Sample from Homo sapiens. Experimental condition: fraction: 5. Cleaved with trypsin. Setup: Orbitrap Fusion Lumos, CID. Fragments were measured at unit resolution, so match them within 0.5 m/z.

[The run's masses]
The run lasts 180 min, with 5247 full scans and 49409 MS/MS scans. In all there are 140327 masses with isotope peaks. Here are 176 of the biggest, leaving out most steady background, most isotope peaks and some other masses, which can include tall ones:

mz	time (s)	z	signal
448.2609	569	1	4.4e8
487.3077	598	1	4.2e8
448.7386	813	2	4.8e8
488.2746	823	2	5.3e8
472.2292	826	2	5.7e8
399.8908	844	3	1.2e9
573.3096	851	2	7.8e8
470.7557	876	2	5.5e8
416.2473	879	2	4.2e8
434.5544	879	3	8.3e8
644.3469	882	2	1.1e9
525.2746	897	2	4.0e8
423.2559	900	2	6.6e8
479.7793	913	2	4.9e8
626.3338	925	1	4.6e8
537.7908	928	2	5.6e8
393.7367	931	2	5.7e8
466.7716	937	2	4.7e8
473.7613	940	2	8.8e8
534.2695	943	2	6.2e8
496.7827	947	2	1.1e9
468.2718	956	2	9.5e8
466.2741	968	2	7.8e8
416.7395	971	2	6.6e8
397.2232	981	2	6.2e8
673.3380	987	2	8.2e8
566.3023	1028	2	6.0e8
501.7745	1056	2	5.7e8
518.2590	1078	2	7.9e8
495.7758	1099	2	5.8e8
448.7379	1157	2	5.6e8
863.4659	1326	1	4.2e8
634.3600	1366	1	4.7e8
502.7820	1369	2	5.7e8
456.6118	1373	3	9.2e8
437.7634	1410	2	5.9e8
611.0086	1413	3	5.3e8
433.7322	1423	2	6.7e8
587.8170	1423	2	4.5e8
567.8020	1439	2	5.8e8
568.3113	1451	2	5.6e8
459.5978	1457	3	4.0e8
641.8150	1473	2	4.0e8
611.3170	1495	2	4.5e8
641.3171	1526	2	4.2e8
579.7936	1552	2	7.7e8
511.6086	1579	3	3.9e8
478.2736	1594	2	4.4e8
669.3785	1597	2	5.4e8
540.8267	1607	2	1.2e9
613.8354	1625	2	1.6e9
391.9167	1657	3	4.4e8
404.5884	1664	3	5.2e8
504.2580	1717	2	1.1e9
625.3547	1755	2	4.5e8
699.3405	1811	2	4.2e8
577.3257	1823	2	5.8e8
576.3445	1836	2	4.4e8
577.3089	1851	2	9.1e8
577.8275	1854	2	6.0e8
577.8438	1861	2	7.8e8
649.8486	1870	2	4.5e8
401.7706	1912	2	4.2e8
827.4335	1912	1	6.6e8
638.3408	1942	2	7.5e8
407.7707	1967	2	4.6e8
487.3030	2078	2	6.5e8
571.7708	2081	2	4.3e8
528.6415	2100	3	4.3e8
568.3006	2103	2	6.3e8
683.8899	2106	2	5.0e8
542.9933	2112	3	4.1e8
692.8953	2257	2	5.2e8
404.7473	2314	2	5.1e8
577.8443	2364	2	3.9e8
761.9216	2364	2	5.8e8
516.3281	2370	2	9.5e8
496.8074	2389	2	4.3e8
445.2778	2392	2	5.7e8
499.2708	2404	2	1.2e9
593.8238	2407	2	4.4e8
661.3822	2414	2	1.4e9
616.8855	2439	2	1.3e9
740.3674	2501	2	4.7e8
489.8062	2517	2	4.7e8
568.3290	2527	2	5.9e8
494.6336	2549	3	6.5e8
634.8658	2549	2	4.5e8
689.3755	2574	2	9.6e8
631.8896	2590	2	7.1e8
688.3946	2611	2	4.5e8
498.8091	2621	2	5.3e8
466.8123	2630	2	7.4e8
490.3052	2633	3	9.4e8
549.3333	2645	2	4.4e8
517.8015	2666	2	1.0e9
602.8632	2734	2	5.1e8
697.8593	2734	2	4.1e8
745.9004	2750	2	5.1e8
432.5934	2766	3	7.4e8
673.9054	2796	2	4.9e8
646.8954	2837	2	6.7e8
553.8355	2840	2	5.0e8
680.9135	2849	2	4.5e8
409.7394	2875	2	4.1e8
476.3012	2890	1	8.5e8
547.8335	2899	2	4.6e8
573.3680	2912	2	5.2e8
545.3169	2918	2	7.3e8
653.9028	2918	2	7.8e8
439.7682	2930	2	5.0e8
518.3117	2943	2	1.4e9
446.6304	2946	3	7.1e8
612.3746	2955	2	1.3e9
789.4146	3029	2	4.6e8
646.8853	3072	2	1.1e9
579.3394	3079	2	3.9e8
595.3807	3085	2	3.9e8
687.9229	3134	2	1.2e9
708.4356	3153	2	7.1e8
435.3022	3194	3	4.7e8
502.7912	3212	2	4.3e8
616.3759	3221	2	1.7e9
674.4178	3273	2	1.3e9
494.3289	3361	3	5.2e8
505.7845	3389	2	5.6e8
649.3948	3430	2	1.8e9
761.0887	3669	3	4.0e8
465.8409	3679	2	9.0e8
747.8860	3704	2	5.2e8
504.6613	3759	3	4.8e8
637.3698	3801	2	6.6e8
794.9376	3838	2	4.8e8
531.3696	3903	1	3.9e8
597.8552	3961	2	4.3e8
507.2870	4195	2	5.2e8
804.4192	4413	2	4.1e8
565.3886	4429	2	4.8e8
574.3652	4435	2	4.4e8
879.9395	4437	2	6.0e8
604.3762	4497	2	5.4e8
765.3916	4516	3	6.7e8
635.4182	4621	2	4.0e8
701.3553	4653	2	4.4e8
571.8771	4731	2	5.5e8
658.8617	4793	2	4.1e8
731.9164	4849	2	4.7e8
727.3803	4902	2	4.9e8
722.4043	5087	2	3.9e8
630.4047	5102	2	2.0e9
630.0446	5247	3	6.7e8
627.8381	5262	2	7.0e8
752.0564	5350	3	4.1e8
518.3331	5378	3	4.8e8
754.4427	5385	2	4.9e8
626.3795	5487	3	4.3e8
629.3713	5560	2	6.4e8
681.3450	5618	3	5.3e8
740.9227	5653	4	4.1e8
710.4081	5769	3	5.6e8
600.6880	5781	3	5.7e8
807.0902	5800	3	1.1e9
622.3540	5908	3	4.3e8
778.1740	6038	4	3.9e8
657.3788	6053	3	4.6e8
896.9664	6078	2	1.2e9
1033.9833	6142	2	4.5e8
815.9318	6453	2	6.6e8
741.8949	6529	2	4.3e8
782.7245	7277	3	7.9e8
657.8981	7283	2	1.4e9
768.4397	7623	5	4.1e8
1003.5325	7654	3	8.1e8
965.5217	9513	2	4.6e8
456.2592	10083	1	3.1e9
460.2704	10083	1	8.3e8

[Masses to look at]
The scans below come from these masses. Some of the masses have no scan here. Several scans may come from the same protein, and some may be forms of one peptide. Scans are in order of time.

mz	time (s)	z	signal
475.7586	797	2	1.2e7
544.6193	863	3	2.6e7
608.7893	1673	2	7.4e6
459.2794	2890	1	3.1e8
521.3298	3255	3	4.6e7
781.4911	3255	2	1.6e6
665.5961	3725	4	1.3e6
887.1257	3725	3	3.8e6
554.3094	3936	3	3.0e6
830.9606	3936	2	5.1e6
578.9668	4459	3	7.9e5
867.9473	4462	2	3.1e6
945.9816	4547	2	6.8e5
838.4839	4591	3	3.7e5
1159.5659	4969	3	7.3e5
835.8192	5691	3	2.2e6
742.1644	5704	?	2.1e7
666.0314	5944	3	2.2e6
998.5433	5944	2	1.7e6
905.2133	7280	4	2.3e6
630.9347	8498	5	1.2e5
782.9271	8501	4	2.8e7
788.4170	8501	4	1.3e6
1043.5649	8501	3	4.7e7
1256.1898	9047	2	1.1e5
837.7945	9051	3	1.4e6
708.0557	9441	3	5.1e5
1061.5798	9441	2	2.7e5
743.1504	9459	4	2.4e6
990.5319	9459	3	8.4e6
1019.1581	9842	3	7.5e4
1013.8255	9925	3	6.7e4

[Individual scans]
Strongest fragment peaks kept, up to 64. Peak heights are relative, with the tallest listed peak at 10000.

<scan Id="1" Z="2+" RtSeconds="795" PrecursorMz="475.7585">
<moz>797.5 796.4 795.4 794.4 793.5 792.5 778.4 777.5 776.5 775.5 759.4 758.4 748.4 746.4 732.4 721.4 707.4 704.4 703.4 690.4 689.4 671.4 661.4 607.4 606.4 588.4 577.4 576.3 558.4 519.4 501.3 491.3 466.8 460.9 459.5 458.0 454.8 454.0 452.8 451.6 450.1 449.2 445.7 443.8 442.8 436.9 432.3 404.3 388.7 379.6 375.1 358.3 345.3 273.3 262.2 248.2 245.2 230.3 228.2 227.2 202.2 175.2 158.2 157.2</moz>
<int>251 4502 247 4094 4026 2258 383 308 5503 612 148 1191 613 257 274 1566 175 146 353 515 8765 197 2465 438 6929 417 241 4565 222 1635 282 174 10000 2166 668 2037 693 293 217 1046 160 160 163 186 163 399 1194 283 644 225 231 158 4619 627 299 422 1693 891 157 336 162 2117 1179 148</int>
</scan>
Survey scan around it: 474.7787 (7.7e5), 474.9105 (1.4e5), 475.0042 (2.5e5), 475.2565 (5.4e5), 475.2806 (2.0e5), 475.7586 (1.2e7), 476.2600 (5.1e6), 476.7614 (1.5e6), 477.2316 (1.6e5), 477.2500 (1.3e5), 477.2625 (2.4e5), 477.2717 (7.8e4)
Peptide call: [TMT6plex]-DSSGISR
Estimated confidence: very strong
Source protein: Rab proteins geranylgeranyltransferase component A 2 (CHML, P26374) (or a close relative)
Assignments:
mz,ion
158.2,y1-NH3
175.2,y1
245.2,y2-NH3
262.2,y2
345.3,b1
404.3,a2
432.3,b2 or y4
466.8,precursor-H2O^2+
519.4,y5 or b3
558.4,b4-H2O
576.3,b4
577.4,b4 M+1
588.4,y6-H2O
606.4,y6
607.4,y6 M+1
661.4,a5
671.4,b5-H2O
689.4,b5
690.4,b5 M+1
748.4,a6
758.4,b6-H2O
759.4,b6-H2O M+1
776.5,b6
777.5,b6 M+1

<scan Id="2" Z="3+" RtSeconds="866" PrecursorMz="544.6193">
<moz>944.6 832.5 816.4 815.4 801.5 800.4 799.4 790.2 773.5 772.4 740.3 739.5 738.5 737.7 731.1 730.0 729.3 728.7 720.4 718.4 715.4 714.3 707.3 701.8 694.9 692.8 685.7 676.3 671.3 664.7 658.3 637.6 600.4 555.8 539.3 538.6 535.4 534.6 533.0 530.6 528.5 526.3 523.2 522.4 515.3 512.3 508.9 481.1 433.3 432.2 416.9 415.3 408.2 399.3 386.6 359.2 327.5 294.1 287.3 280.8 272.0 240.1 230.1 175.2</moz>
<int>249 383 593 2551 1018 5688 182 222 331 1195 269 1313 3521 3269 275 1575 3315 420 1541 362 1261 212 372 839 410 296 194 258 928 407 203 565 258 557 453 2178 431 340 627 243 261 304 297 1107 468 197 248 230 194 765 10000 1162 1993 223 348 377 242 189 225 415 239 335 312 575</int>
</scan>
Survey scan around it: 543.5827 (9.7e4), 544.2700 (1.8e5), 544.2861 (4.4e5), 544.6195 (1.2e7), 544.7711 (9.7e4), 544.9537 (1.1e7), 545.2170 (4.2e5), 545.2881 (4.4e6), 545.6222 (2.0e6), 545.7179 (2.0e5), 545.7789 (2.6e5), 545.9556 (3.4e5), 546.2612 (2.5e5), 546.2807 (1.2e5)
Peptide call: [TMT6plex]-GQQQEPGRYPSR
Estimated confidence: very strong
Source protein: Bromodomain adjacent to zinc finger domain protein 1A (BAZ1A, Q9NRL2)
Assignments:
mz,ion
175.2,y1
287.3,b1
408.2,y7-NH3^2+ or y7-H2O^2+
415.3,b2
416.9,y7^2+
515.3,a3
522.4,y4
538.6,precursor-H2O^3+
555.8,b8^2+
671.3,b4
720.4,b11-H2O^2+
729.3,b11^2+
772.4,a5
800.4,b5
801.5,b5 M+1
815.4,y7-NH3
816.4,y7-NH3 M+1
832.5,y7

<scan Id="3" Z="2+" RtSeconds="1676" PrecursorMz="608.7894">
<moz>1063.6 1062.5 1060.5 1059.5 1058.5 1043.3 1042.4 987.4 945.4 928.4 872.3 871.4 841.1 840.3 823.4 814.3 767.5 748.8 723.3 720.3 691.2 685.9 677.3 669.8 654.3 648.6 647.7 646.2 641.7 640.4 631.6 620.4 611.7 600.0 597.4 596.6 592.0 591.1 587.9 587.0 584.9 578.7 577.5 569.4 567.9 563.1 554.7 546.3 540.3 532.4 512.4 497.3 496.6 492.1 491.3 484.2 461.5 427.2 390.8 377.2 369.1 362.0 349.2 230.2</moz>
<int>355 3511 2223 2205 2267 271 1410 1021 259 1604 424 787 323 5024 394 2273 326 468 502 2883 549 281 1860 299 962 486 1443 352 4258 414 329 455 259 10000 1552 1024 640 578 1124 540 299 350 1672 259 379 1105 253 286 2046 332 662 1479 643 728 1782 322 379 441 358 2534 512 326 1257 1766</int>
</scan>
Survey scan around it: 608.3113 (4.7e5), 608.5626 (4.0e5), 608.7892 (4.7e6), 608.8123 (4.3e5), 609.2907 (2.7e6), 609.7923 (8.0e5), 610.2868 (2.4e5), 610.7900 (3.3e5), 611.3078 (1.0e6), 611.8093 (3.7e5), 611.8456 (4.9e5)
Peptide call: [TMT6plex]-FYGGC[Carbamidomethyl]GGNR
Estimated confidence: very strong
Source protein: Amyloid-beta precursor protein (APP, P05067)
Assignments:
mz,ion
349.2,a1
377.2,b1
512.4,a2
540.3,b2
563.1,y5
569.4,a3
597.4,b3
600.0,precursor-H2O^2+
620.4,y6
654.3,b4
677.3,y7
814.3,b5
823.4,y8-NH3
840.3,y8
871.4,b6
872.3,b6 M+1
928.4,b7
1042.4,b8
1043.3,b8 M+1

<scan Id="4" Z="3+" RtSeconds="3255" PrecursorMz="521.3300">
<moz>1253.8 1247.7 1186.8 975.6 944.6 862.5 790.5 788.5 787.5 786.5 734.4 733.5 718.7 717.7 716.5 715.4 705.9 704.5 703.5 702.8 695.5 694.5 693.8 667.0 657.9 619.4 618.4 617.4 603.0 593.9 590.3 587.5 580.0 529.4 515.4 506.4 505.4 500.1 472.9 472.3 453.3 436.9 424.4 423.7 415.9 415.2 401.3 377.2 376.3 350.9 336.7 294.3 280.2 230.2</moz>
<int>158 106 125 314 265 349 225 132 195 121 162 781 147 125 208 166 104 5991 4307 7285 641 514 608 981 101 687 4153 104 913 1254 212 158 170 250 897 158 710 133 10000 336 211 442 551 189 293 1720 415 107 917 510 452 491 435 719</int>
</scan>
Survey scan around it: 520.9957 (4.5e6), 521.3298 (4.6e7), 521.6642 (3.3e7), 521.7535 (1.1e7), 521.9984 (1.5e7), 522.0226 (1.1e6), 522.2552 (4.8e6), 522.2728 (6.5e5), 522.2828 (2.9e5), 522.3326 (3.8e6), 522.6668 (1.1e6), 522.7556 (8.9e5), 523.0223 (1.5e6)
Peptide call: [TMT6plex]-K[TMT6plex]IEDLEK[TMT6plex]
Estimated confidence: strong
Assignments:
mz,ion
294.3,b1^2+
350.9,b2^2+
376.3,y1
377.2,y1 M+1
415.2,b3^2+
472.9,b4^2+
505.4,y2
506.4,y2 M+1
515.4,precursor-H2O^3+
529.4,b5^2+
593.9,b6^2+
618.4,y3
619.4,y3 M+1
733.5,y4
734.4,y4 M+1
862.5,y5
944.6,b4
975.6,y6
1186.8,b6

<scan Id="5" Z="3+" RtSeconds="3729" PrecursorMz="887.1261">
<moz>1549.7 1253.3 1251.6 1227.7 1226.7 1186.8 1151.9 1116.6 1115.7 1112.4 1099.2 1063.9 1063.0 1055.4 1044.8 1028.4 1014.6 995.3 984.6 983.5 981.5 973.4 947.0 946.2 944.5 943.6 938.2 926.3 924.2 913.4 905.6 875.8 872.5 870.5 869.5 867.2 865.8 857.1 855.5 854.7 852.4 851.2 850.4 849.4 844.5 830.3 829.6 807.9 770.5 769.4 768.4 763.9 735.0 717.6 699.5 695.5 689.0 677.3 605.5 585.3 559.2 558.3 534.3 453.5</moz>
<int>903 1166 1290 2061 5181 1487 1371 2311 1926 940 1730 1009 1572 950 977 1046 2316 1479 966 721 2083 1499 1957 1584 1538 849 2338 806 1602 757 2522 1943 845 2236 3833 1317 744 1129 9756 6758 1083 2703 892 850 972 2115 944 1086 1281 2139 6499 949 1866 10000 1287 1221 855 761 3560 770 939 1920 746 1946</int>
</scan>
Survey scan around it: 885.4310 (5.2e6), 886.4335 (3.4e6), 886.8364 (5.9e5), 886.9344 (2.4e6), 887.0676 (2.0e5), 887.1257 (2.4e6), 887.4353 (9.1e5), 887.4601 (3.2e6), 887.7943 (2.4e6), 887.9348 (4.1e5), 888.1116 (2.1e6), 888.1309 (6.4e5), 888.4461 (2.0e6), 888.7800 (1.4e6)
Peptide call: [TMT6plex]-GAQVNAVNQN[Deamidated]GC[Carbamidomethyl]TPLHYAASK[TMT6plex]
Estimated confidence: strong
Also possible: [TMT6plex]-GAQVNAVN[Deamidated]QNGC[Carbamidomethyl]TPLHYAASK[TMT6plex] - very weak
These differ only in where the modification sits.
Source protein: 26S proteasome non-ATPase regulatory subunit 10 (PSMD10, O75832)
Assignments, taking the likeliest candidate:
mz,ion
534.3,y3
558.3,y8^2+
585.3,b4
605.5,y4
689.0,y10^2+
699.5,b5
717.6,y11^2+
763.9,b13-H2O^2+
768.4,y5 or y19^3+
869.5,b7
870.5,b7 M+1
905.6,y6
983.5,b8
1028.4,b17^2+
1099.2,b19^2+
1115.7,y8
1151.9,y19^2+
1226.7,b10
1227.7,b10 M+1

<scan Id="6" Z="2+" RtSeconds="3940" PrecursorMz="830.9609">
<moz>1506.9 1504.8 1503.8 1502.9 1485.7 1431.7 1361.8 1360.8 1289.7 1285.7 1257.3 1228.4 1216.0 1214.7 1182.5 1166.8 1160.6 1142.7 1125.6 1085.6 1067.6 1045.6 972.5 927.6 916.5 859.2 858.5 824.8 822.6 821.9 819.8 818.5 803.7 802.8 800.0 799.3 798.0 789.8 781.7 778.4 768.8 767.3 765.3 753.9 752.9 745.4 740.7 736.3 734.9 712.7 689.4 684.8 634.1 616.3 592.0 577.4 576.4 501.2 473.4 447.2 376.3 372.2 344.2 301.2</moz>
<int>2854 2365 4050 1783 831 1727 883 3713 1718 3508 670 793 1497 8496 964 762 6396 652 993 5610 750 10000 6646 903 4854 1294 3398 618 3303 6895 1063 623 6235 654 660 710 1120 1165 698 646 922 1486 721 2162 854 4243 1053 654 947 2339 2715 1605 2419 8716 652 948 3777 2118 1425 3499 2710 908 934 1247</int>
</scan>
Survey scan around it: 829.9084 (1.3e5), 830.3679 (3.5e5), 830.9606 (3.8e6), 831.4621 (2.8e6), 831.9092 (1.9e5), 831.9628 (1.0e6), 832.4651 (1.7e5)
Peptide call: [TMT6plex]-AAEDELNIEAK[TMT6plex]
Estimated confidence: very strong
Source protein: Mitochondrial inner membrane m-AAA protease component paraplegin (SPG7, Q9UQ90)
Assignments:
mz,ion
301.2,b1
344.2,a2
372.2,b2
376.3,y1
447.2,y2
473.4,a3
501.2,b3
576.4,y3
577.4,y3 M+1
616.3,b4
689.4,y4
745.4,b5
803.7,y5
821.9,precursor-H2O^2+
858.5,b6
916.5,y6
972.5,b7
1045.6,y7
1067.6,b8-H2O
1085.6,b8
1142.7,y8-H2O
1160.6,y8
1214.7,b9
1285.7,b10
1289.7,y9
1360.8,y10
1361.8,y10 M+1

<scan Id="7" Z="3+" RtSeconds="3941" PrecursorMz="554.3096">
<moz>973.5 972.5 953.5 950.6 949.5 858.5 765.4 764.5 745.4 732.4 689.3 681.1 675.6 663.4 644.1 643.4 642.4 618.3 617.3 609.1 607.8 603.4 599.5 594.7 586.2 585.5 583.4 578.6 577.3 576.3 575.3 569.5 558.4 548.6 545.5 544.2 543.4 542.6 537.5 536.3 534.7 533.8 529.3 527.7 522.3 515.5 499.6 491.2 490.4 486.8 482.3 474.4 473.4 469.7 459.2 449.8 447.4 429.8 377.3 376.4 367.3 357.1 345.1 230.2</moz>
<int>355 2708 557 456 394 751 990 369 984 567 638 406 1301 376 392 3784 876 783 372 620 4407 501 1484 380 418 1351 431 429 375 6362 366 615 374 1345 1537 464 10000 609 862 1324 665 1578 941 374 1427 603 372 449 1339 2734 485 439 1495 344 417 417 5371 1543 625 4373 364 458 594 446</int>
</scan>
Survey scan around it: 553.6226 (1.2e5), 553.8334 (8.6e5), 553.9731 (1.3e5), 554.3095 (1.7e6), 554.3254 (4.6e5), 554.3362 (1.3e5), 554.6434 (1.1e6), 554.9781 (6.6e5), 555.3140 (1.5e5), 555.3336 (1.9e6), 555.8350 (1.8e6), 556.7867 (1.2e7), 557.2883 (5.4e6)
Same neutral mass as scan 6, at another charge and at about the same time. Recurring here: scan 6's b5, b6, b7, y1, y2 and y3.
Peptide call: [TMT6plex]-AAEDELNIEAK[TMT6plex]
Estimated confidence: very strong
Source protein: Mitochondrial inner membrane m-AAA protease component paraplegin (SPG7, Q9UQ90)
Assignments:
mz,ion
376.4,y1
377.3,y1 M+1
429.8,b6^2+
447.4,y2
473.4,a3
486.8,b7^2+
543.4,b8^2+
548.6,precursor-H2O^3+
558.4,y3-H2O
576.3,y3
577.3,y3 M+1
607.8,b9^2+
643.4,b10^2+
681.1,y10^2+
745.4,b5
858.5,b6
972.5,b7
973.5,b7 M+1

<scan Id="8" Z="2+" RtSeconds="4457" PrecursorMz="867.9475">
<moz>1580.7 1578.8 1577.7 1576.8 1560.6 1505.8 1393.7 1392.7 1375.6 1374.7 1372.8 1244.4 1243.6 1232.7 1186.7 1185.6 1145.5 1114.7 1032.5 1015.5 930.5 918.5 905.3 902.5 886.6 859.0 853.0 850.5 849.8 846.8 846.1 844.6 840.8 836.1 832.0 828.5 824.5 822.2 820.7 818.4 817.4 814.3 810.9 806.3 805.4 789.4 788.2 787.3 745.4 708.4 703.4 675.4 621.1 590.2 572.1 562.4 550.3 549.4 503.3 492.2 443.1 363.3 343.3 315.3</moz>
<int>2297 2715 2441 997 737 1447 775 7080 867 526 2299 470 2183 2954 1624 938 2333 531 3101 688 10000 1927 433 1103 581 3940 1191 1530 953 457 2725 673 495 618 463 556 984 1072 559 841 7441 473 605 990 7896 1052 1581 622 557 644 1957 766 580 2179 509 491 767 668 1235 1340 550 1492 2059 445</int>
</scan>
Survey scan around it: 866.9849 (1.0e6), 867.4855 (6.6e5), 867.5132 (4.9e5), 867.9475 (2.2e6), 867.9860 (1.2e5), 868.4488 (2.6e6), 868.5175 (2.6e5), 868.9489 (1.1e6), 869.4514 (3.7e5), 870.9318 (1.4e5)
Peptide call: [TMT6plex]-IC[Carbamidomethyl]SLNLPSEESTR
Estimated confidence: very strong
Source protein: DNA repair and recombination protein RAD54B (RAD54B, Q9Y620)
Assignments:
mz,ion
315.3,a1
343.3,b1
363.3,y3
492.2,y4
503.3,b2
562.4,a3
590.2,b3
675.4,a4
703.4,b4
708.4,y6
787.3,y7-H2O
805.4,y7
806.3,y7 M+1
817.4,b5
818.4,b5 M+1
859.0,precursor-H2O^2+
902.5,a6
918.5,y8
930.5,b6
1015.5,y9-NH3
1032.5,y9
1114.7,b8
1145.5,y10
1232.7,y11
1243.6,b9
1372.8,b10
1374.7,y12-H2O
1375.6,y12-NH3
1392.7,y12
1393.7,y12 M+1

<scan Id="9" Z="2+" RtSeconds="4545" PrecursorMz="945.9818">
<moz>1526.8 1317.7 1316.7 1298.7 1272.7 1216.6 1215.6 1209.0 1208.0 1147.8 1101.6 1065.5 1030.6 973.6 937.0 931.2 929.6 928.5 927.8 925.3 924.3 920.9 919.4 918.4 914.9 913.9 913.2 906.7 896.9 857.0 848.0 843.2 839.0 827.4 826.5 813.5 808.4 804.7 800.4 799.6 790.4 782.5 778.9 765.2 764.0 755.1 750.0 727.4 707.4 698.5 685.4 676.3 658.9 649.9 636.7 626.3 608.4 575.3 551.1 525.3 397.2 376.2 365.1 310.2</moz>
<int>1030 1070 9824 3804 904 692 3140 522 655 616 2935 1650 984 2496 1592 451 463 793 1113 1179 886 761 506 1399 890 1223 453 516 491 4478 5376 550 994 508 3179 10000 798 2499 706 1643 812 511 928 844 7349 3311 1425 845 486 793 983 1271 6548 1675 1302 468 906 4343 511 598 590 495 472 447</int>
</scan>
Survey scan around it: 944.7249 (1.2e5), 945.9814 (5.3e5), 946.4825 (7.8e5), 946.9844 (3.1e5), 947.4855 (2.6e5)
Peptide call: [TMT6plex]-HSATTVFGANTPIVSC[Carbamidomethyl]
Estimated confidence: very strong
Source protein: Myoferlin (MYOF, Q9NZM1)
Assignments:
mz,ion
365.1,y3
525.3,b3
575.3,y5
608.4,b4-H2O
626.3,b4
658.9,b11^2+
676.3,y6
707.4,b12^2+
727.4,b5
764.0,b13^2+
790.4,y7
808.4,b6-H2O
813.5,b14^2+
826.5,b6
827.4,b6 M+1
857.0,b15^2+
918.4,y9
919.4,y9 M+1
937.0,precursor-H2O^2+
973.6,b7
1030.6,b8
1065.5,y10
1101.6,b9
1215.6,b10
1216.6,b10 M+1
1298.7,b11-H2O
1316.7,b11
1317.7,b11 M+1
1526.8,b13

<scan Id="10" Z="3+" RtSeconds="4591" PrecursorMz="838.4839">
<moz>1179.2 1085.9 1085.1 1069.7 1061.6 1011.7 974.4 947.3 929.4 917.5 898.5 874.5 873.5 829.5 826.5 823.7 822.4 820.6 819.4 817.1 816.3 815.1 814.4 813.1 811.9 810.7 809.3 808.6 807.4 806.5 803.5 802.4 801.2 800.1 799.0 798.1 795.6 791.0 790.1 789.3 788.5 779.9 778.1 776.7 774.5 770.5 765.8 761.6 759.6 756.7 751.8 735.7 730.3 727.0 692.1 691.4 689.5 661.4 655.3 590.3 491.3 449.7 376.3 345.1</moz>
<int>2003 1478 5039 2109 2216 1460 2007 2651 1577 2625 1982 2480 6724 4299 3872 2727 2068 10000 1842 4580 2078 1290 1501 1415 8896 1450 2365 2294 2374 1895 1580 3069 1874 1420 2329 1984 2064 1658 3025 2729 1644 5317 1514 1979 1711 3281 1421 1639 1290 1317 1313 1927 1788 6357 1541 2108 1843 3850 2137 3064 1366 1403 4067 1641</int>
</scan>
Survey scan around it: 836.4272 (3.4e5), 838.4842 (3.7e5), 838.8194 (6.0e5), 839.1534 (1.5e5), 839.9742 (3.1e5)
Peptide call: [TMT6plex]-DPVK[TMT6plex]LPTTAASTPDAVDK[TMT6plex]
Estimated confidence: very strong
Source protein: Amyloid-beta precursor protein (APP, P05067)
Assignments:
mz,ion
345.1,b1
376.3,y1
491.3,y2
590.3,y3
661.4,y4
691.4,b9^2+ or y16^3+
727.0,b10^2+
751.8,y13^2+
761.6,b11-H2O^2+
770.5,b11^2+
873.5,y6
874.5,y6 M+1
898.5,b4
974.4,y7
1011.7,b5
1061.6,y8
1069.7,b17^2+
1085.1,y17^2+

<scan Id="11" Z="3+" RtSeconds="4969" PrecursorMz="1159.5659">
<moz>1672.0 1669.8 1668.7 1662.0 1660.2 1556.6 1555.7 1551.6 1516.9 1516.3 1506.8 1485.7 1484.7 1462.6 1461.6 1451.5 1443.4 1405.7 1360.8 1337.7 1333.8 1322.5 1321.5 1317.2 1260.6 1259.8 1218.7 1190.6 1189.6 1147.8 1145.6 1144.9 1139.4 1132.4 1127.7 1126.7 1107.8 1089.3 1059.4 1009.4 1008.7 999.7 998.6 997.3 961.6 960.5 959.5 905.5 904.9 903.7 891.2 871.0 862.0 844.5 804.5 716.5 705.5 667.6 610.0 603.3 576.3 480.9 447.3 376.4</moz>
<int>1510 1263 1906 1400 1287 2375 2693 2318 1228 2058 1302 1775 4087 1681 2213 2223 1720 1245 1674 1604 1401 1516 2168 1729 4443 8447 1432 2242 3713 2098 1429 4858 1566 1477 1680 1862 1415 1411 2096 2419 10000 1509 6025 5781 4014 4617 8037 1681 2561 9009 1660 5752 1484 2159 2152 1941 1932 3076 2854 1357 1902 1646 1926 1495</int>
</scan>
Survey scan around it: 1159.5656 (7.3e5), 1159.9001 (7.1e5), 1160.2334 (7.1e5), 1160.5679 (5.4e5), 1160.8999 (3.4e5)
Peptide call: [TMT6plex]-ASTNIQDTEGNTPLHLAC[Trioxidation]DEERVEEAK[TMT6plex]
Estimated confidence: strong
Source protein: 26S proteasome non-ATPase regulatory subunit 10 (PSMD10, O75832)
Assignments:
mz,ion
376.4,y1
447.3,y2
480.9,y6^2+
576.3,y3
603.3,b4
610.0,y8^2+
667.6,y9^2+
705.5,y4
716.5,b5
804.5,y5
844.5,b6
903.7,y13^2+
959.5,b7
997.3,b17^2+
1008.7,y15^2+
1059.4,y16^2+ or y26^3+
1144.9,y18^2+
1189.6,b9
1190.6,b9 M+1
1218.7,y8
1259.8,y20^2+
1317.2,y21^2+
1333.8,y9
1360.8,b11
1451.5,b24^2+
1461.6,b12
1462.6,b12 M+1
1484.7,y10
1485.7,y10 M+1
1506.8,b25-H2O^2+
1551.6,b26^2+
1555.7,y11
1556.6,y11 M+1
1668.7,y12
1669.8,y12 M+1
1672.0,b14

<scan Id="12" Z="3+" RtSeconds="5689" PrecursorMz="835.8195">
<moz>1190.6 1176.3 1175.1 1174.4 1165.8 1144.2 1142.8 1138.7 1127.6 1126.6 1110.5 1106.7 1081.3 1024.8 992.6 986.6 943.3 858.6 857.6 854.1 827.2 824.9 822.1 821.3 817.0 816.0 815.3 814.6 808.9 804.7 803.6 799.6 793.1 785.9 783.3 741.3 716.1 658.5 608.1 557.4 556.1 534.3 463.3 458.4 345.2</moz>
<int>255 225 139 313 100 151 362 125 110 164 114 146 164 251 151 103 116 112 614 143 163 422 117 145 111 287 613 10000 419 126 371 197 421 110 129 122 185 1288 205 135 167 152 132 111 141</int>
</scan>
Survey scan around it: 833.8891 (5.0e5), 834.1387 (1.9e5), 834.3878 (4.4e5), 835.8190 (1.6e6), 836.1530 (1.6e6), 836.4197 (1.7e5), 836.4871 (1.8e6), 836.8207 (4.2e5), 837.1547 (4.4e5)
Peptide call: [TMT6plex]-DIVIEM[Oxidation]EDTK[TMT6plex]PLLASK[TMT6plex]
Estimated confidence: very strong
Source protein: Myoferlin (MYOF, Q9NZM1)
Assignments:
mz,ion
608.1,y7^2+
658.5,y8^2+
816.0,b10-H2O^2+
824.9,b10^2+
857.6,y6
858.6,y6 M+1
1024.8,y14^2+
1190.6,b8

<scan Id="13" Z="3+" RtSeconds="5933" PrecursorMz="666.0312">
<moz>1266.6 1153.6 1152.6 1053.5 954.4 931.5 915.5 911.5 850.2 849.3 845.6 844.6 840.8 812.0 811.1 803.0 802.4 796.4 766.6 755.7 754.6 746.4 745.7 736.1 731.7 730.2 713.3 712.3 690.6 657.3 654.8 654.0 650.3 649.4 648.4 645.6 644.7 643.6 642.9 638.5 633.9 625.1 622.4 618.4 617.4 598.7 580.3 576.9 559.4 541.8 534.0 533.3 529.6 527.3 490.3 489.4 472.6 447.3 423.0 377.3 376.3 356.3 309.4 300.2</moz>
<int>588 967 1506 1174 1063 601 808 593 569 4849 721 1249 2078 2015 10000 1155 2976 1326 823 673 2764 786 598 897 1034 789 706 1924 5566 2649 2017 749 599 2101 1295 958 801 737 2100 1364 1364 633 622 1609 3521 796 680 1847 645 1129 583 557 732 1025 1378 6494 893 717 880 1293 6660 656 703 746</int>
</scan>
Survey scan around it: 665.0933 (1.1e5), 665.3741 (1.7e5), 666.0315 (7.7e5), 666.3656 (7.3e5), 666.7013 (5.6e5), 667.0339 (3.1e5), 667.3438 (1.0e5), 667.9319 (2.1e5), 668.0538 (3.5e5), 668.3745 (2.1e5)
Peptide call: NANPEWNQVVNLQIK[TMT6plex]
Estimated confidence: very strong
Source protein: Myoferlin (MYOF, Q9NZM1)
Assignments:
mz,ion
300.2,b3
309.4,y3^2+
376.3,y1
377.3,y1 M+1
423.0,y5^2+
472.6,y6^2+
489.4,y2
490.3,y2 M+1
527.3,b9^2+
576.9,b10^2+
617.4,y3
618.4,y3 M+1
633.9,b11^2+
642.9,y9^2+
690.6,b12^2+
712.3,b6
713.3,b6 M+1
736.1,y10^2+
754.6,b13^2+
811.1,b14^2+
844.6,y5
845.6,y5 M+1
849.3,y12^2+
954.4,b8
1053.5,b9
1152.6,b10
1153.6,b10 M+1
1266.6,b11

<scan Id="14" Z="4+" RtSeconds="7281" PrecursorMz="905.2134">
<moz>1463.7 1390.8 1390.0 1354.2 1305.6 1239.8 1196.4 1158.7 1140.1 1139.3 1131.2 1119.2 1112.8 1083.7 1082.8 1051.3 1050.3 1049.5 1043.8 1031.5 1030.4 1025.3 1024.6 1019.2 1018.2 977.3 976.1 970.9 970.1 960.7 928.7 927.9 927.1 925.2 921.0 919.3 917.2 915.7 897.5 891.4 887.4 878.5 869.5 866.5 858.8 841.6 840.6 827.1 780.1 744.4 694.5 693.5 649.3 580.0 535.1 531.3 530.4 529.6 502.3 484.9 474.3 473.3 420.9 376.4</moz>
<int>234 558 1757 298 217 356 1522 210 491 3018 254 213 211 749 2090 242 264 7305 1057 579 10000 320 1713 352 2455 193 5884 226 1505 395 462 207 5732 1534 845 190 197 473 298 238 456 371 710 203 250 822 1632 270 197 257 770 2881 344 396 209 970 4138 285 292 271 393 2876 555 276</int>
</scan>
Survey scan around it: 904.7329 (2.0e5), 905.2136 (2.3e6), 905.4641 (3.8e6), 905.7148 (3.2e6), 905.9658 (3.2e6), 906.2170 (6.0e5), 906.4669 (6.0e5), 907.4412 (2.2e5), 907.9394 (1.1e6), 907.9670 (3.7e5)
Peptide call: [TMT6plex]-QLEN[Deamidated]SLNEFGEK[TMT6plex]WELNSGDGAFYGPK[TMT6plex]
Estimated confidence: weak
Also possible: [TMT6plex]-Q[Deamidated]LENSLNEFGEK[TMT6plex]WELNSGDGAFYGPK[TMT6plex] - very weak; [TMT6plex]-QLENSLN[Deamidated]EFGEK[TMT6plex]WELNSGDGAFYGPK[TMT6plex] - very weak
These differ only in where the modification sits.
Source protein: Threonine--tRNA ligase 1, cytoplasmic (TARS1, P26639)
Assignments, taking the likeliest candidate:
mz,ion
376.4,y1
420.9,y5^2+
473.3,y2
474.3,y2 M+1
484.9,y7^2+
530.4,y3
531.3,y3 M+1
693.5,y4
694.5,y4 M+1
840.6,y5
841.6,y5 M+1
897.5,b6-H2O
915.7,b6
925.2,b12^2+
1018.2,b13^2+
1082.8,b14^2+
1139.3,b15^2+
1158.7,b8
1196.4,b16^2+
1239.8,b17^2+
1305.6,b9
1354.2,b20^2+
1390.0,b21^2+

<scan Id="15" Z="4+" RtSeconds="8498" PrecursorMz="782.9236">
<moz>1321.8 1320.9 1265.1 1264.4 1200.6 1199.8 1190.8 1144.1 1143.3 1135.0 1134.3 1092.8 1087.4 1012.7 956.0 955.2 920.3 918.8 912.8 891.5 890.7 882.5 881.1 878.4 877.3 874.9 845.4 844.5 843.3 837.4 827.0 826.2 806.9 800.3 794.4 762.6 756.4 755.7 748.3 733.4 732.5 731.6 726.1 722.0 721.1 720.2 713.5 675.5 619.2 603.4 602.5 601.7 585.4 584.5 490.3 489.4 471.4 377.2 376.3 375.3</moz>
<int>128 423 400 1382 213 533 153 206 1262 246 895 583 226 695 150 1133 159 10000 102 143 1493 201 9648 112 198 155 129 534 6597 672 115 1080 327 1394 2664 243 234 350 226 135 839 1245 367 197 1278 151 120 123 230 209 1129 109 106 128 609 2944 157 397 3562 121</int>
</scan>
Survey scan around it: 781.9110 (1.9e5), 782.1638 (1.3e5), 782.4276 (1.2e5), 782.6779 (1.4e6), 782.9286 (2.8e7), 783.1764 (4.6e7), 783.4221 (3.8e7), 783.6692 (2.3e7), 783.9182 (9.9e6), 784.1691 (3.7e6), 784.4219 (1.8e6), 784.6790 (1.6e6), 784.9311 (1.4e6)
Peptide call: [TMT6plex]-VNNVVWDLDRPLEEDC[Carbamidomethyl]TLELLK[TMT6plex]
Estimated confidence: very strong
Source protein: Threonine--tRNA ligase 1, cytoplasmic (TARS1, P26639)
Assignments:
mz,ion
376.3,y1
377.2,y1 M+1
489.4,y2
490.3,y2 M+1
602.5,y3
603.4,y3 M+1
721.1,b10^2+
731.6,y4
826.2,b12^2+
890.7,b13^2+
955.2,b14^2+
1012.7,b15^2+
1092.8,b16^2+
1134.3,b17-H2O^2+
1143.3,b17^2+
1199.8,b18^2+
1264.4,b19^2+
1320.9,b20^2+

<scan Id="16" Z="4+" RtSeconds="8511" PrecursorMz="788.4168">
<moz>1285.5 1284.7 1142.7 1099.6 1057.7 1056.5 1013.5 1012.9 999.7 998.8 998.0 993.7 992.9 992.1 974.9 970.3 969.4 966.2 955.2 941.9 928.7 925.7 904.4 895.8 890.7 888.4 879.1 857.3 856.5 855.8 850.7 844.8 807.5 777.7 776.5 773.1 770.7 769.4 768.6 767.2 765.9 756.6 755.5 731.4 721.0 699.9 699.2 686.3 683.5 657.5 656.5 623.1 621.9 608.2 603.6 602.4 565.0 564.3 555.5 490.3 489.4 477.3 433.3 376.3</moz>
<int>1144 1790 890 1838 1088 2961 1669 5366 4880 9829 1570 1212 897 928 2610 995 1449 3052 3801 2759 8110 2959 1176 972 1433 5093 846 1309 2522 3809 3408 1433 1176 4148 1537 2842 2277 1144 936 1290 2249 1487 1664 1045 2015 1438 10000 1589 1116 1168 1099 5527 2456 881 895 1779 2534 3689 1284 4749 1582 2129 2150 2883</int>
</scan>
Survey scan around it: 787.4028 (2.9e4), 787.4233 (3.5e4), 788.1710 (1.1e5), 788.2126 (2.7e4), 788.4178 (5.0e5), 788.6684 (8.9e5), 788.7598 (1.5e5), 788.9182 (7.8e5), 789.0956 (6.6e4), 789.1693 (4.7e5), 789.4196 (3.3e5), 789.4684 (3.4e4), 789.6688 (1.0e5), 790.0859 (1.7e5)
Against scan 15, the neutral mass is about 21.97 Da heavier. The peaks in common include scan 15's b10^2+, b13^2+, b14^2+, b15^2+, y1, y2 and y3.
Peptide call: [TMT6plex]-VNNVVWDLDRPLEEDC[Carbamidomethyl]TLELLK[TMT6plex] plus a sodium ion in place of a proton (+21.982 Da), site not determined
Estimated confidence: strong
Source protein: Threonine--tRNA ligase 1, cytoplasmic (TARS1, P26639)
Assignments:
mz,ion
376.3,y1
489.4,y2
602.4,y3
603.6,y3 M+1
621.9,y8^2+
623.1,y13^3+
656.5,b4
699.2,y15^3+
721.0,b10^2+
755.5,b5
769.4,b11^2+
807.5,y11^2+
855.8,y12^2+
890.7,b13^2+
955.2,b14^2+
1012.9,b15^2+
1056.5,b7
1057.7,b7 M+1
1284.7,b9
1285.5,b9 M+1

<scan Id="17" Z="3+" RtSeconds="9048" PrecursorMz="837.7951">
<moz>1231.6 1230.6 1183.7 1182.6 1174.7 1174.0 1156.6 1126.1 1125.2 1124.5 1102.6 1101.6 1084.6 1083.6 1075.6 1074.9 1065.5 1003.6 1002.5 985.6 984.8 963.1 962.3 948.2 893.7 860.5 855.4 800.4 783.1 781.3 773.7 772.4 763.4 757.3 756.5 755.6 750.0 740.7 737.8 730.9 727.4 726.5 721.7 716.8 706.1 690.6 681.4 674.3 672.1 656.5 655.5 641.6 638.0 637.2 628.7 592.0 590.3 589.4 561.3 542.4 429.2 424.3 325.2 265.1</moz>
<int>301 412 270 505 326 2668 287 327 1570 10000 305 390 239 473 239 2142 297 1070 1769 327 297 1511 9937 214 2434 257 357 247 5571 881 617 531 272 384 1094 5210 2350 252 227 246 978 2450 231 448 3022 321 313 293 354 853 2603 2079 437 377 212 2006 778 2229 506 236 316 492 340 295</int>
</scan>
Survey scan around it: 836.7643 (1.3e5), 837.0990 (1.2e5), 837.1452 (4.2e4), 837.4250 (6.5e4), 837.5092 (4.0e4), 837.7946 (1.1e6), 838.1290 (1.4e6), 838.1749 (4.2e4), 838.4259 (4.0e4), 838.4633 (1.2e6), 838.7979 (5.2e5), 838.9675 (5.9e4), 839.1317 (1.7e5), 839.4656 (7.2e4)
Peptide call: [TMT6plex]-VQVVPESDVVEVYLHPGAVVF
Estimated confidence: very strong
Source protein: Mitochondrial inner membrane m-AAA protease component paraplegin (SPG7, Q9UQ90)
Assignments:
mz,ion
265.1,y2
589.4,y6
590.3,y6 M+1
592.0,b9^2+
641.6,b10^2+
655.5,b4
656.5,b4 M+1
706.1,b11^2+
726.5,y7
727.4,y7 M+1
755.6,b12^2+
772.4,y14^2+
893.7,b14^2+
962.3,b15^2+
1002.5,y9
1003.6,y9 M+1
1074.9,b18^2+
1083.6,b8
1084.6,b8 M+1
1101.6,y10
1102.6,y10 M+1
1124.5,b19^2+
1174.0,b20^2+
1182.6,b9
1183.7,b9 M+1
1230.6,y11
1231.6,y11 M+1

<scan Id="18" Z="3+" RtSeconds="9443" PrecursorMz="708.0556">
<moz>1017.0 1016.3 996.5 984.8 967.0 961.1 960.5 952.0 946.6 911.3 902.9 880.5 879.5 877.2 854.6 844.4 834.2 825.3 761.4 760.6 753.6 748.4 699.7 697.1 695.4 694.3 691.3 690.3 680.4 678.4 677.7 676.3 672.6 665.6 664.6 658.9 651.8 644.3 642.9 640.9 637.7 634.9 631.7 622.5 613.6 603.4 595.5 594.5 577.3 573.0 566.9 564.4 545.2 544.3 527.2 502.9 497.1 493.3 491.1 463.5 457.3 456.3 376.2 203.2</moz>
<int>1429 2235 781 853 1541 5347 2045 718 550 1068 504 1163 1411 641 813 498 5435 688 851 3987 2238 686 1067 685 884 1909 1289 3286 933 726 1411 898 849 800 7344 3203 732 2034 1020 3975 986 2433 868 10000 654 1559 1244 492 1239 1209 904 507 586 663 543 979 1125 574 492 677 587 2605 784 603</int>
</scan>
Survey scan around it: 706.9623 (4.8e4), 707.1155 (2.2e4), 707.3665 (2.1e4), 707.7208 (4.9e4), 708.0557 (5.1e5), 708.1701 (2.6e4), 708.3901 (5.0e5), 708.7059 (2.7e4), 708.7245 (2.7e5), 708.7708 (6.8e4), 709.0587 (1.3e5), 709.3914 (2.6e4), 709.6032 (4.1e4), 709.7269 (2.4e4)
Peptide call: [TMT6plex]-VFTPGQGNNVYIFPGVAL
Estimated confidence: strong
Source protein: NAD-dependent malic enzyme, mitochondrial (ME2, P23368)
Assignments:
mz,ion
203.2,y2
456.3,y5
457.3,y5 M+1
573.0,b9^2+
577.3,b3
603.4,y6
622.5,b10^2+
760.6,b12^2+
834.2,b13^2+
879.5,y8
911.3,b15^2+
960.5,b16^2+

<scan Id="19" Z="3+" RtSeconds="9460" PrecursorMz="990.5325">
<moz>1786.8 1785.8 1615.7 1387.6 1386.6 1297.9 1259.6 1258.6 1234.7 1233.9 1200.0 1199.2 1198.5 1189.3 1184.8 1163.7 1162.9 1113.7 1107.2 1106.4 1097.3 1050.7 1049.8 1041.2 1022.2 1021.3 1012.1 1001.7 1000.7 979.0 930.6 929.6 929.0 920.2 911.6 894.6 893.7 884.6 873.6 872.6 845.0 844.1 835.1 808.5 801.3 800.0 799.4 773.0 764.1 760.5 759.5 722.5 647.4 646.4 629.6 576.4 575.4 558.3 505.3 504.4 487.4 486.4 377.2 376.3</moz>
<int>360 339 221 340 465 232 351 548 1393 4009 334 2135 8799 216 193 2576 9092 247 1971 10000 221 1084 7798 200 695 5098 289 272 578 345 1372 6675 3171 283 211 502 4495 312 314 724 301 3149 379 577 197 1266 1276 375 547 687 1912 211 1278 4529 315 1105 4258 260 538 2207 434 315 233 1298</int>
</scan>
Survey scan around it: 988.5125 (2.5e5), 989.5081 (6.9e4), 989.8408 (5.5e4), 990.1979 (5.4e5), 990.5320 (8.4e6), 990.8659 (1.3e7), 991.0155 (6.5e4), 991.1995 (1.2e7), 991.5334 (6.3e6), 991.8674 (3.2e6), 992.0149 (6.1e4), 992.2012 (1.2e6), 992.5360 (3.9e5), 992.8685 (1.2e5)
Peptide call: [TMT6plex]-YC[Carbamidomethyl]TFNDDIQGTAAVALAGLLAAQK[TMT6plex]
Estimated confidence: very strong
Source protein: NAD-dependent malic enzyme, mitochondrial (ME2, P23368)
Assignments:
mz,ion
376.3,y1
377.2,y1 M+1
486.4,y2-H2O
487.4,y2-NH3
504.4,y2
505.3,y2 M+1
558.3,y3-NH3
575.4,y3
576.4,y3 M+1
646.4,y4
647.4,y4 M+1
759.5,y5
760.5,y5 M+1
764.1,y14^2+
799.4,b12-H2O^2+
801.3,b4
808.5,b12^2+
835.1,b13-H2O^2+
844.1,b13^2+
872.6,y6
873.6,y6 M+1
884.6,b14-H2O^2+
893.7,b14^2+
911.6,y7-H2O
920.2,b15-H2O^2+
929.0,b15^2+
929.6,y7
930.6,y7 M+1
1000.7,y8
1001.7,y8 M+1
1012.1,b17-H2O^2+
1021.3,b17^2+
1049.8,b18^2+
1097.3,b19-H2O^2+
1106.4,b19^2+
1113.7,y9
1162.9,b20^2+
1184.8,y10
1189.3,b21-H2O^2+
1198.5,b21^2+
1233.9,b22^2+
1258.6,b8
1259.6,b8 M+1
1297.9,b23^2+
1386.6,b9
1387.6,b9 M+1
1615.7,b12
1785.8,b14
1786.8,b14 M+1

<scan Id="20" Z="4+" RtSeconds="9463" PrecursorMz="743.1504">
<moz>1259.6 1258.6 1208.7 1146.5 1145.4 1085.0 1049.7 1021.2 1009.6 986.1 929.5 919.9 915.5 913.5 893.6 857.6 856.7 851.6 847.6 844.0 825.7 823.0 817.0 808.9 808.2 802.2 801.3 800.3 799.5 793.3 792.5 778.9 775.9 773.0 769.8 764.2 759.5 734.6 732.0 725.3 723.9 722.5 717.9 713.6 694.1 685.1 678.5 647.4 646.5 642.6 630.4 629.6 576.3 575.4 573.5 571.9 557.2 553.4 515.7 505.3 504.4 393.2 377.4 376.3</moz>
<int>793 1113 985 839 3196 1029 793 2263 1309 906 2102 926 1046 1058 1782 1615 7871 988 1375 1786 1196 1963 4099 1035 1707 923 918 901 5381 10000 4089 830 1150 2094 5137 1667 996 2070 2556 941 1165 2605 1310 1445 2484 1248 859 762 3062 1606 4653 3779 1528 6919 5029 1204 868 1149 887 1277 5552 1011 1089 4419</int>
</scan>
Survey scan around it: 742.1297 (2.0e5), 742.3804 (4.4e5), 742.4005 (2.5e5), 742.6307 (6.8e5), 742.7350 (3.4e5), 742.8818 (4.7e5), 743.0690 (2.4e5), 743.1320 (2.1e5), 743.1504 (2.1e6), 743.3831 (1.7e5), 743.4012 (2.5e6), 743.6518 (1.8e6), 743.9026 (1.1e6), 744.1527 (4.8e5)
Same neutral mass as scan 19, at another charge and at about the same time. Shared peaks include scan 19's b17^2+, b18^2+, y1, y2, y3, y4, y5 and y14^2+.
Peptide call: [TMT6plex]-YC[Carbamidomethyl]TFNDDIQGTAAVALAGLLAAQK[TMT6plex]
Estimated confidence: very strong
Source protein: NAD-dependent malic enzyme, mitochondrial (ME2, P23368)
Assignments:
mz,ion
376.3,y1
377.4,y1 M+1
393.2,b1
504.4,y2
505.3,y2 M+1
553.4,b2
573.5,b7^2+
575.4,y3
576.3,y3 M+1
642.6,y11^2+
646.5,y4
647.4,y4 M+1
713.6,y13^2+
759.5,y5
764.2,y14^2+
792.5,y15^2+
799.5,b12-H2O^2+
801.3,b4
844.0,b13^2+
856.7,y16^2+
893.6,b14^2+
915.5,b5
1021.2,b17^2+
1049.7,b18^2+
1145.4,b7
1146.5,b7 M+1
1258.6,b8
1259.6,b8 M+1

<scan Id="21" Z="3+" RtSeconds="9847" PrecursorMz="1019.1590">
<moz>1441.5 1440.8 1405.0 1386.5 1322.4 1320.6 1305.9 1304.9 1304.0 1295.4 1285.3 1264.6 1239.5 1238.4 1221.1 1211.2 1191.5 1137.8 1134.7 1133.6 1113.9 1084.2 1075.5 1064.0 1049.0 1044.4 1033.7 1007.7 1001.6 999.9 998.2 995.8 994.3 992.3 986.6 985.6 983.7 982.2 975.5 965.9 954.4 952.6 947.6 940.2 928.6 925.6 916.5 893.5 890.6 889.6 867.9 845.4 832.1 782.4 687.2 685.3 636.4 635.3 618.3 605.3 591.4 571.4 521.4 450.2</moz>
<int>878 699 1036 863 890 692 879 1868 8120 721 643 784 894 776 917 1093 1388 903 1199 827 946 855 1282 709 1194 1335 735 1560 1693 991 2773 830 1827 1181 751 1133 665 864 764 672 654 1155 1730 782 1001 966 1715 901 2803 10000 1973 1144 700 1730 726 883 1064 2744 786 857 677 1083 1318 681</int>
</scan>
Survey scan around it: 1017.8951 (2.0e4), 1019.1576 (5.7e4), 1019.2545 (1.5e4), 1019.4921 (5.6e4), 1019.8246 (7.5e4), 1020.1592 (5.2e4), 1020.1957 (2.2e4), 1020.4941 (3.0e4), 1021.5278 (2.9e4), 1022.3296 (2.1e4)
Peptide call: [TMT6plex]-LYVGNIPFGITEEAMM[Oxidation]DFFNAQM[Oxidation]R
Estimated confidence: strong
Also possible: [TMT6plex]-LYVGNIPFGITEEAM[Oxidation]MDFFNAQM[Oxidation]R - very weak
These differ only in where the modification sits.
Source protein: Splicing factor U2AF 65 kDa subunit (U2AF2, P26368)
Assignments, taking the likeliest candidate:
mz,ion
450.2,y3
521.4,y4
605.3,b3
618.3,y5-NH3
635.3,y5
636.4,y5 M+1
782.4,y6
832.1,b13^2+
867.9,y14-H2O^2+ or b14^2+
889.6,b6
890.6,b6 M+1
1044.4,y8
1064.0,b17^2+
1084.2,y18^2+
1133.6,b8
1137.8,b18^2+
1191.5,y9
1211.2,b19^2+
1304.0,b21^2+
1322.4,y10
1405.0,b11
1441.5,b23^2+

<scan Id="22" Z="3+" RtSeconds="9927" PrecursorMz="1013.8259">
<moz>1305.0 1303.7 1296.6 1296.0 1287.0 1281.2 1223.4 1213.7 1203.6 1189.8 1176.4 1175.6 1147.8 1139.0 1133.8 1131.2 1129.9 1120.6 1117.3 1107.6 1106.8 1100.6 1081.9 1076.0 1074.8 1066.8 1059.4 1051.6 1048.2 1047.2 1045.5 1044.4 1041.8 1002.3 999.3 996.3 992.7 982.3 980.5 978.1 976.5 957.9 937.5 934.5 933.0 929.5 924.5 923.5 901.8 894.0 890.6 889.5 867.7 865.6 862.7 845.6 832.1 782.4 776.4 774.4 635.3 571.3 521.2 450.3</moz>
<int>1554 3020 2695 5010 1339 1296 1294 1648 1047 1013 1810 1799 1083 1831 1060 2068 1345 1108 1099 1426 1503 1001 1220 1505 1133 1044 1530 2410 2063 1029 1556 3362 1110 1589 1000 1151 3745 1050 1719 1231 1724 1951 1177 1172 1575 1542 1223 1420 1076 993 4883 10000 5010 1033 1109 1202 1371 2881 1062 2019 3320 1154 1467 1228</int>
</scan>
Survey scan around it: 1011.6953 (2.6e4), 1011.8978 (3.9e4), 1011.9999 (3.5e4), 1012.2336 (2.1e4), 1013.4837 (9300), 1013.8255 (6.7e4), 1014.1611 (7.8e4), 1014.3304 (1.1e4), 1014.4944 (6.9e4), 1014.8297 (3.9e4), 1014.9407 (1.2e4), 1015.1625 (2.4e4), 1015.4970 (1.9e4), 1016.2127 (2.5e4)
Compared with scan 21, the neutral mass is about 16.00 Da lighter. Recurring here: that scan's b6, b13^2+, y3, y4, y5, y6 and y8. Shifted by that mass, divided by the ion's charge: scan 21's b19^2+ to 1203.6, b21^2+ to 1296.0, y9 to 1175.6, y18^2+ to 1076.0.
Peptide call: [TMT6plex]-LYVGNIPFGITEEAMMDFFNAQM[Oxidation]R
Estimated confidence: very strong
Source protein: Splicing factor U2AF 65 kDa subunit (U2AF2, P26368)
Assignments:
mz,ion
450.3,y3
521.2,y4
635.3,y5
776.4,b5
782.4,y6
832.1,b13^2+
867.7,b14^2+
889.5,b6
890.6,b6 M+1
929.5,y7
933.0,b15^2+
1044.4,y8
1045.5,y8 M+1
1076.0,y18^2+
1175.6,y9
1189.8,y20^2+
1203.6,b19^2+
1296.0,b21^2+
1303.7,b10

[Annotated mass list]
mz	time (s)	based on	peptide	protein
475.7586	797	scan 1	[TMT6plex]-DSSGISR	CHML (or a close relative)
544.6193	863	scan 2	[TMT6plex]-GQQQEPGRYPSR	BAZ1A
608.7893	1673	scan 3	[TMT6plex]-FYGGC[Carbamidomethyl]GGNR	APP
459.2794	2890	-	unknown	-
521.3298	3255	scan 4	[TMT6plex]-K[TMT6plex]IEDLEK[TMT6plex]	-
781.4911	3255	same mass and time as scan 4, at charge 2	[TMT6plex]-K[TMT6plex]IEDLEK[TMT6plex]	-
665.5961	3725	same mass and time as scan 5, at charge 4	[TMT6plex]-GAQVNAVNQN[Deamidated]GC[Carbamidomethyl]TPLHYAASK[TMT6plex] (site uncertain)	PSMD10
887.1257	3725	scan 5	[TMT6plex]-GAQVNAVNQN[Deamidated]GC[Carbamidomethyl]TPLHYAASK[TMT6plex] (site uncertain)	PSMD10
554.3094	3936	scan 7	[TMT6plex]-AAEDELNIEAK[TMT6plex]	SPG7
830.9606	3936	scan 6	[TMT6plex]-AAEDELNIEAK[TMT6plex]	SPG7
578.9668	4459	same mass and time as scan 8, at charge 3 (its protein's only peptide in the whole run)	[TMT6plex]-IC[Carbamidomethyl]SLNLPSEESTR	RAD54B (rests on one peptide)
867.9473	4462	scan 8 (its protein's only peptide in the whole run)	[TMT6plex]-IC[Carbamidomethyl]SLNLPSEESTR	RAD54B (rests on one peptide)
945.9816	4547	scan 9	[TMT6plex]-HSATTVFGANTPIVSC[Carbamidomethyl]	MYOF
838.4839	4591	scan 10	[TMT6plex]-DPVK[TMT6plex]LPTTAASTPDAVDK[TMT6plex]	APP
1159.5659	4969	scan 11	[TMT6plex]-ASTNIQDTEGNTPLHLAC[Trioxidation]DEERVEEAK[TMT6plex]	PSMD10
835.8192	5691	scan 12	[TMT6plex]-DIVIEM[Oxidation]EDTK[TMT6plex]PLLASK[TMT6plex]	MYOF
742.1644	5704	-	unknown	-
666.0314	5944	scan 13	NANPEWNQVVNLQIK[TMT6plex]	MYOF
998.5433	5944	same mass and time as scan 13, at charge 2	NANPEWNQVVNLQIK[TMT6plex]	MYOF
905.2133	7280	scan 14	[TMT6plex]-QLEN[Deamidated]SLNEFGEK[TMT6plex]WELNSGDGAFYGPK[TMT6plex] (site uncertain)	TARS1
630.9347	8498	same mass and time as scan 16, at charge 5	[TMT6plex]-VNNVVWDLDRPLEEDC[Carbamidomethyl]TLELLK[TMT6plex], carrying a sodium ion in place of a proton (+21.982 Da) at an undetermined site	TARS1
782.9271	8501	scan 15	[TMT6plex]-VNNVVWDLDRPLEEDC[Carbamidomethyl]TLELLK[TMT6plex]	TARS1
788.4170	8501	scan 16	[TMT6plex]-VNNVVWDLDRPLEEDC[Carbamidomethyl]TLELLK[TMT6plex] and a sodium ion in place of a proton (+21.982 Da), position not fixed by the fragments	TARS1
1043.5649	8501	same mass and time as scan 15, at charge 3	[TMT6plex]-VNNVVWDLDRPLEEDC[Carbamidomethyl]TLELLK[TMT6plex]	TARS1
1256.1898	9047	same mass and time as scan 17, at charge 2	[TMT6plex]-VQVVPESDVVEVYLHPGAVVF	SPG7
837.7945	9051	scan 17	[TMT6plex]-VQVVPESDVVEVYLHPGAVVF	SPG7
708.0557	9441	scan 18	[TMT6plex]-VFTPGQGNNVYIFPGVAL	ME2
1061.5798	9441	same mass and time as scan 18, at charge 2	[TMT6plex]-VFTPGQGNNVYIFPGVAL	ME2
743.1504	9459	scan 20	[TMT6plex]-YC[Carbamidomethyl]TFNDDIQGTAAVALAGLLAAQK[TMT6plex]	ME2
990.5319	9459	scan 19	[TMT6plex]-YC[Carbamidomethyl]TFNDDIQGTAAVALAGLLAAQK[TMT6plex]	ME2
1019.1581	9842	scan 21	[TMT6plex]-LYVGNIPFGITEEAMM[Oxidation]DFFNAQM[Oxidation]R (site uncertain)	U2AF2
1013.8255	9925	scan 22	[TMT6plex]-LYVGNIPFGITEEAMMDFFNAQM[Oxidation]R	U2AF2

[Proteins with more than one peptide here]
- Scans 3 and 10: 2 peptides of Amyloid-beta precursor protein (APP, P05067). These scans cover residues 320-328 and 360-377 of its 770 residues.
- Scans 5 and 11: 2 peptides of 26S proteasome non-ATPase regulatory subunit 10 (PSMD10, O75832). These scans cover residues 96-116 and 163-189 of its 226 residues.
- Scans 6, 7 and 17: 2 peptides of Mitochondrial inner membrane m-AAA protease component paraplegin (SPG7, Q9UQ90). These scans cover residues 183-203 and 228-238 of its 795 residues.
- Scans 9, 12 and 13: 3 peptides of Myoferlin (MYOF, Q9NZM1). These scans cover residues 416-430, 1116-1131 and 1427-1442 of its 2061 residues.
- Scans 14, 15 and 16: 2 peptides of Threonine--tRNA ligase 1, cytoplasmic (TARS1, P26639). These scans cover residues 122-143 and 518-543 of its 723 residues.
- Scans 18, 19 and 20: 2 peptides of NAD-dependent malic enzyme, mitochondrial (ME2, P23368). These scans cover residues 273-296 and 459-476 of its 584 residues.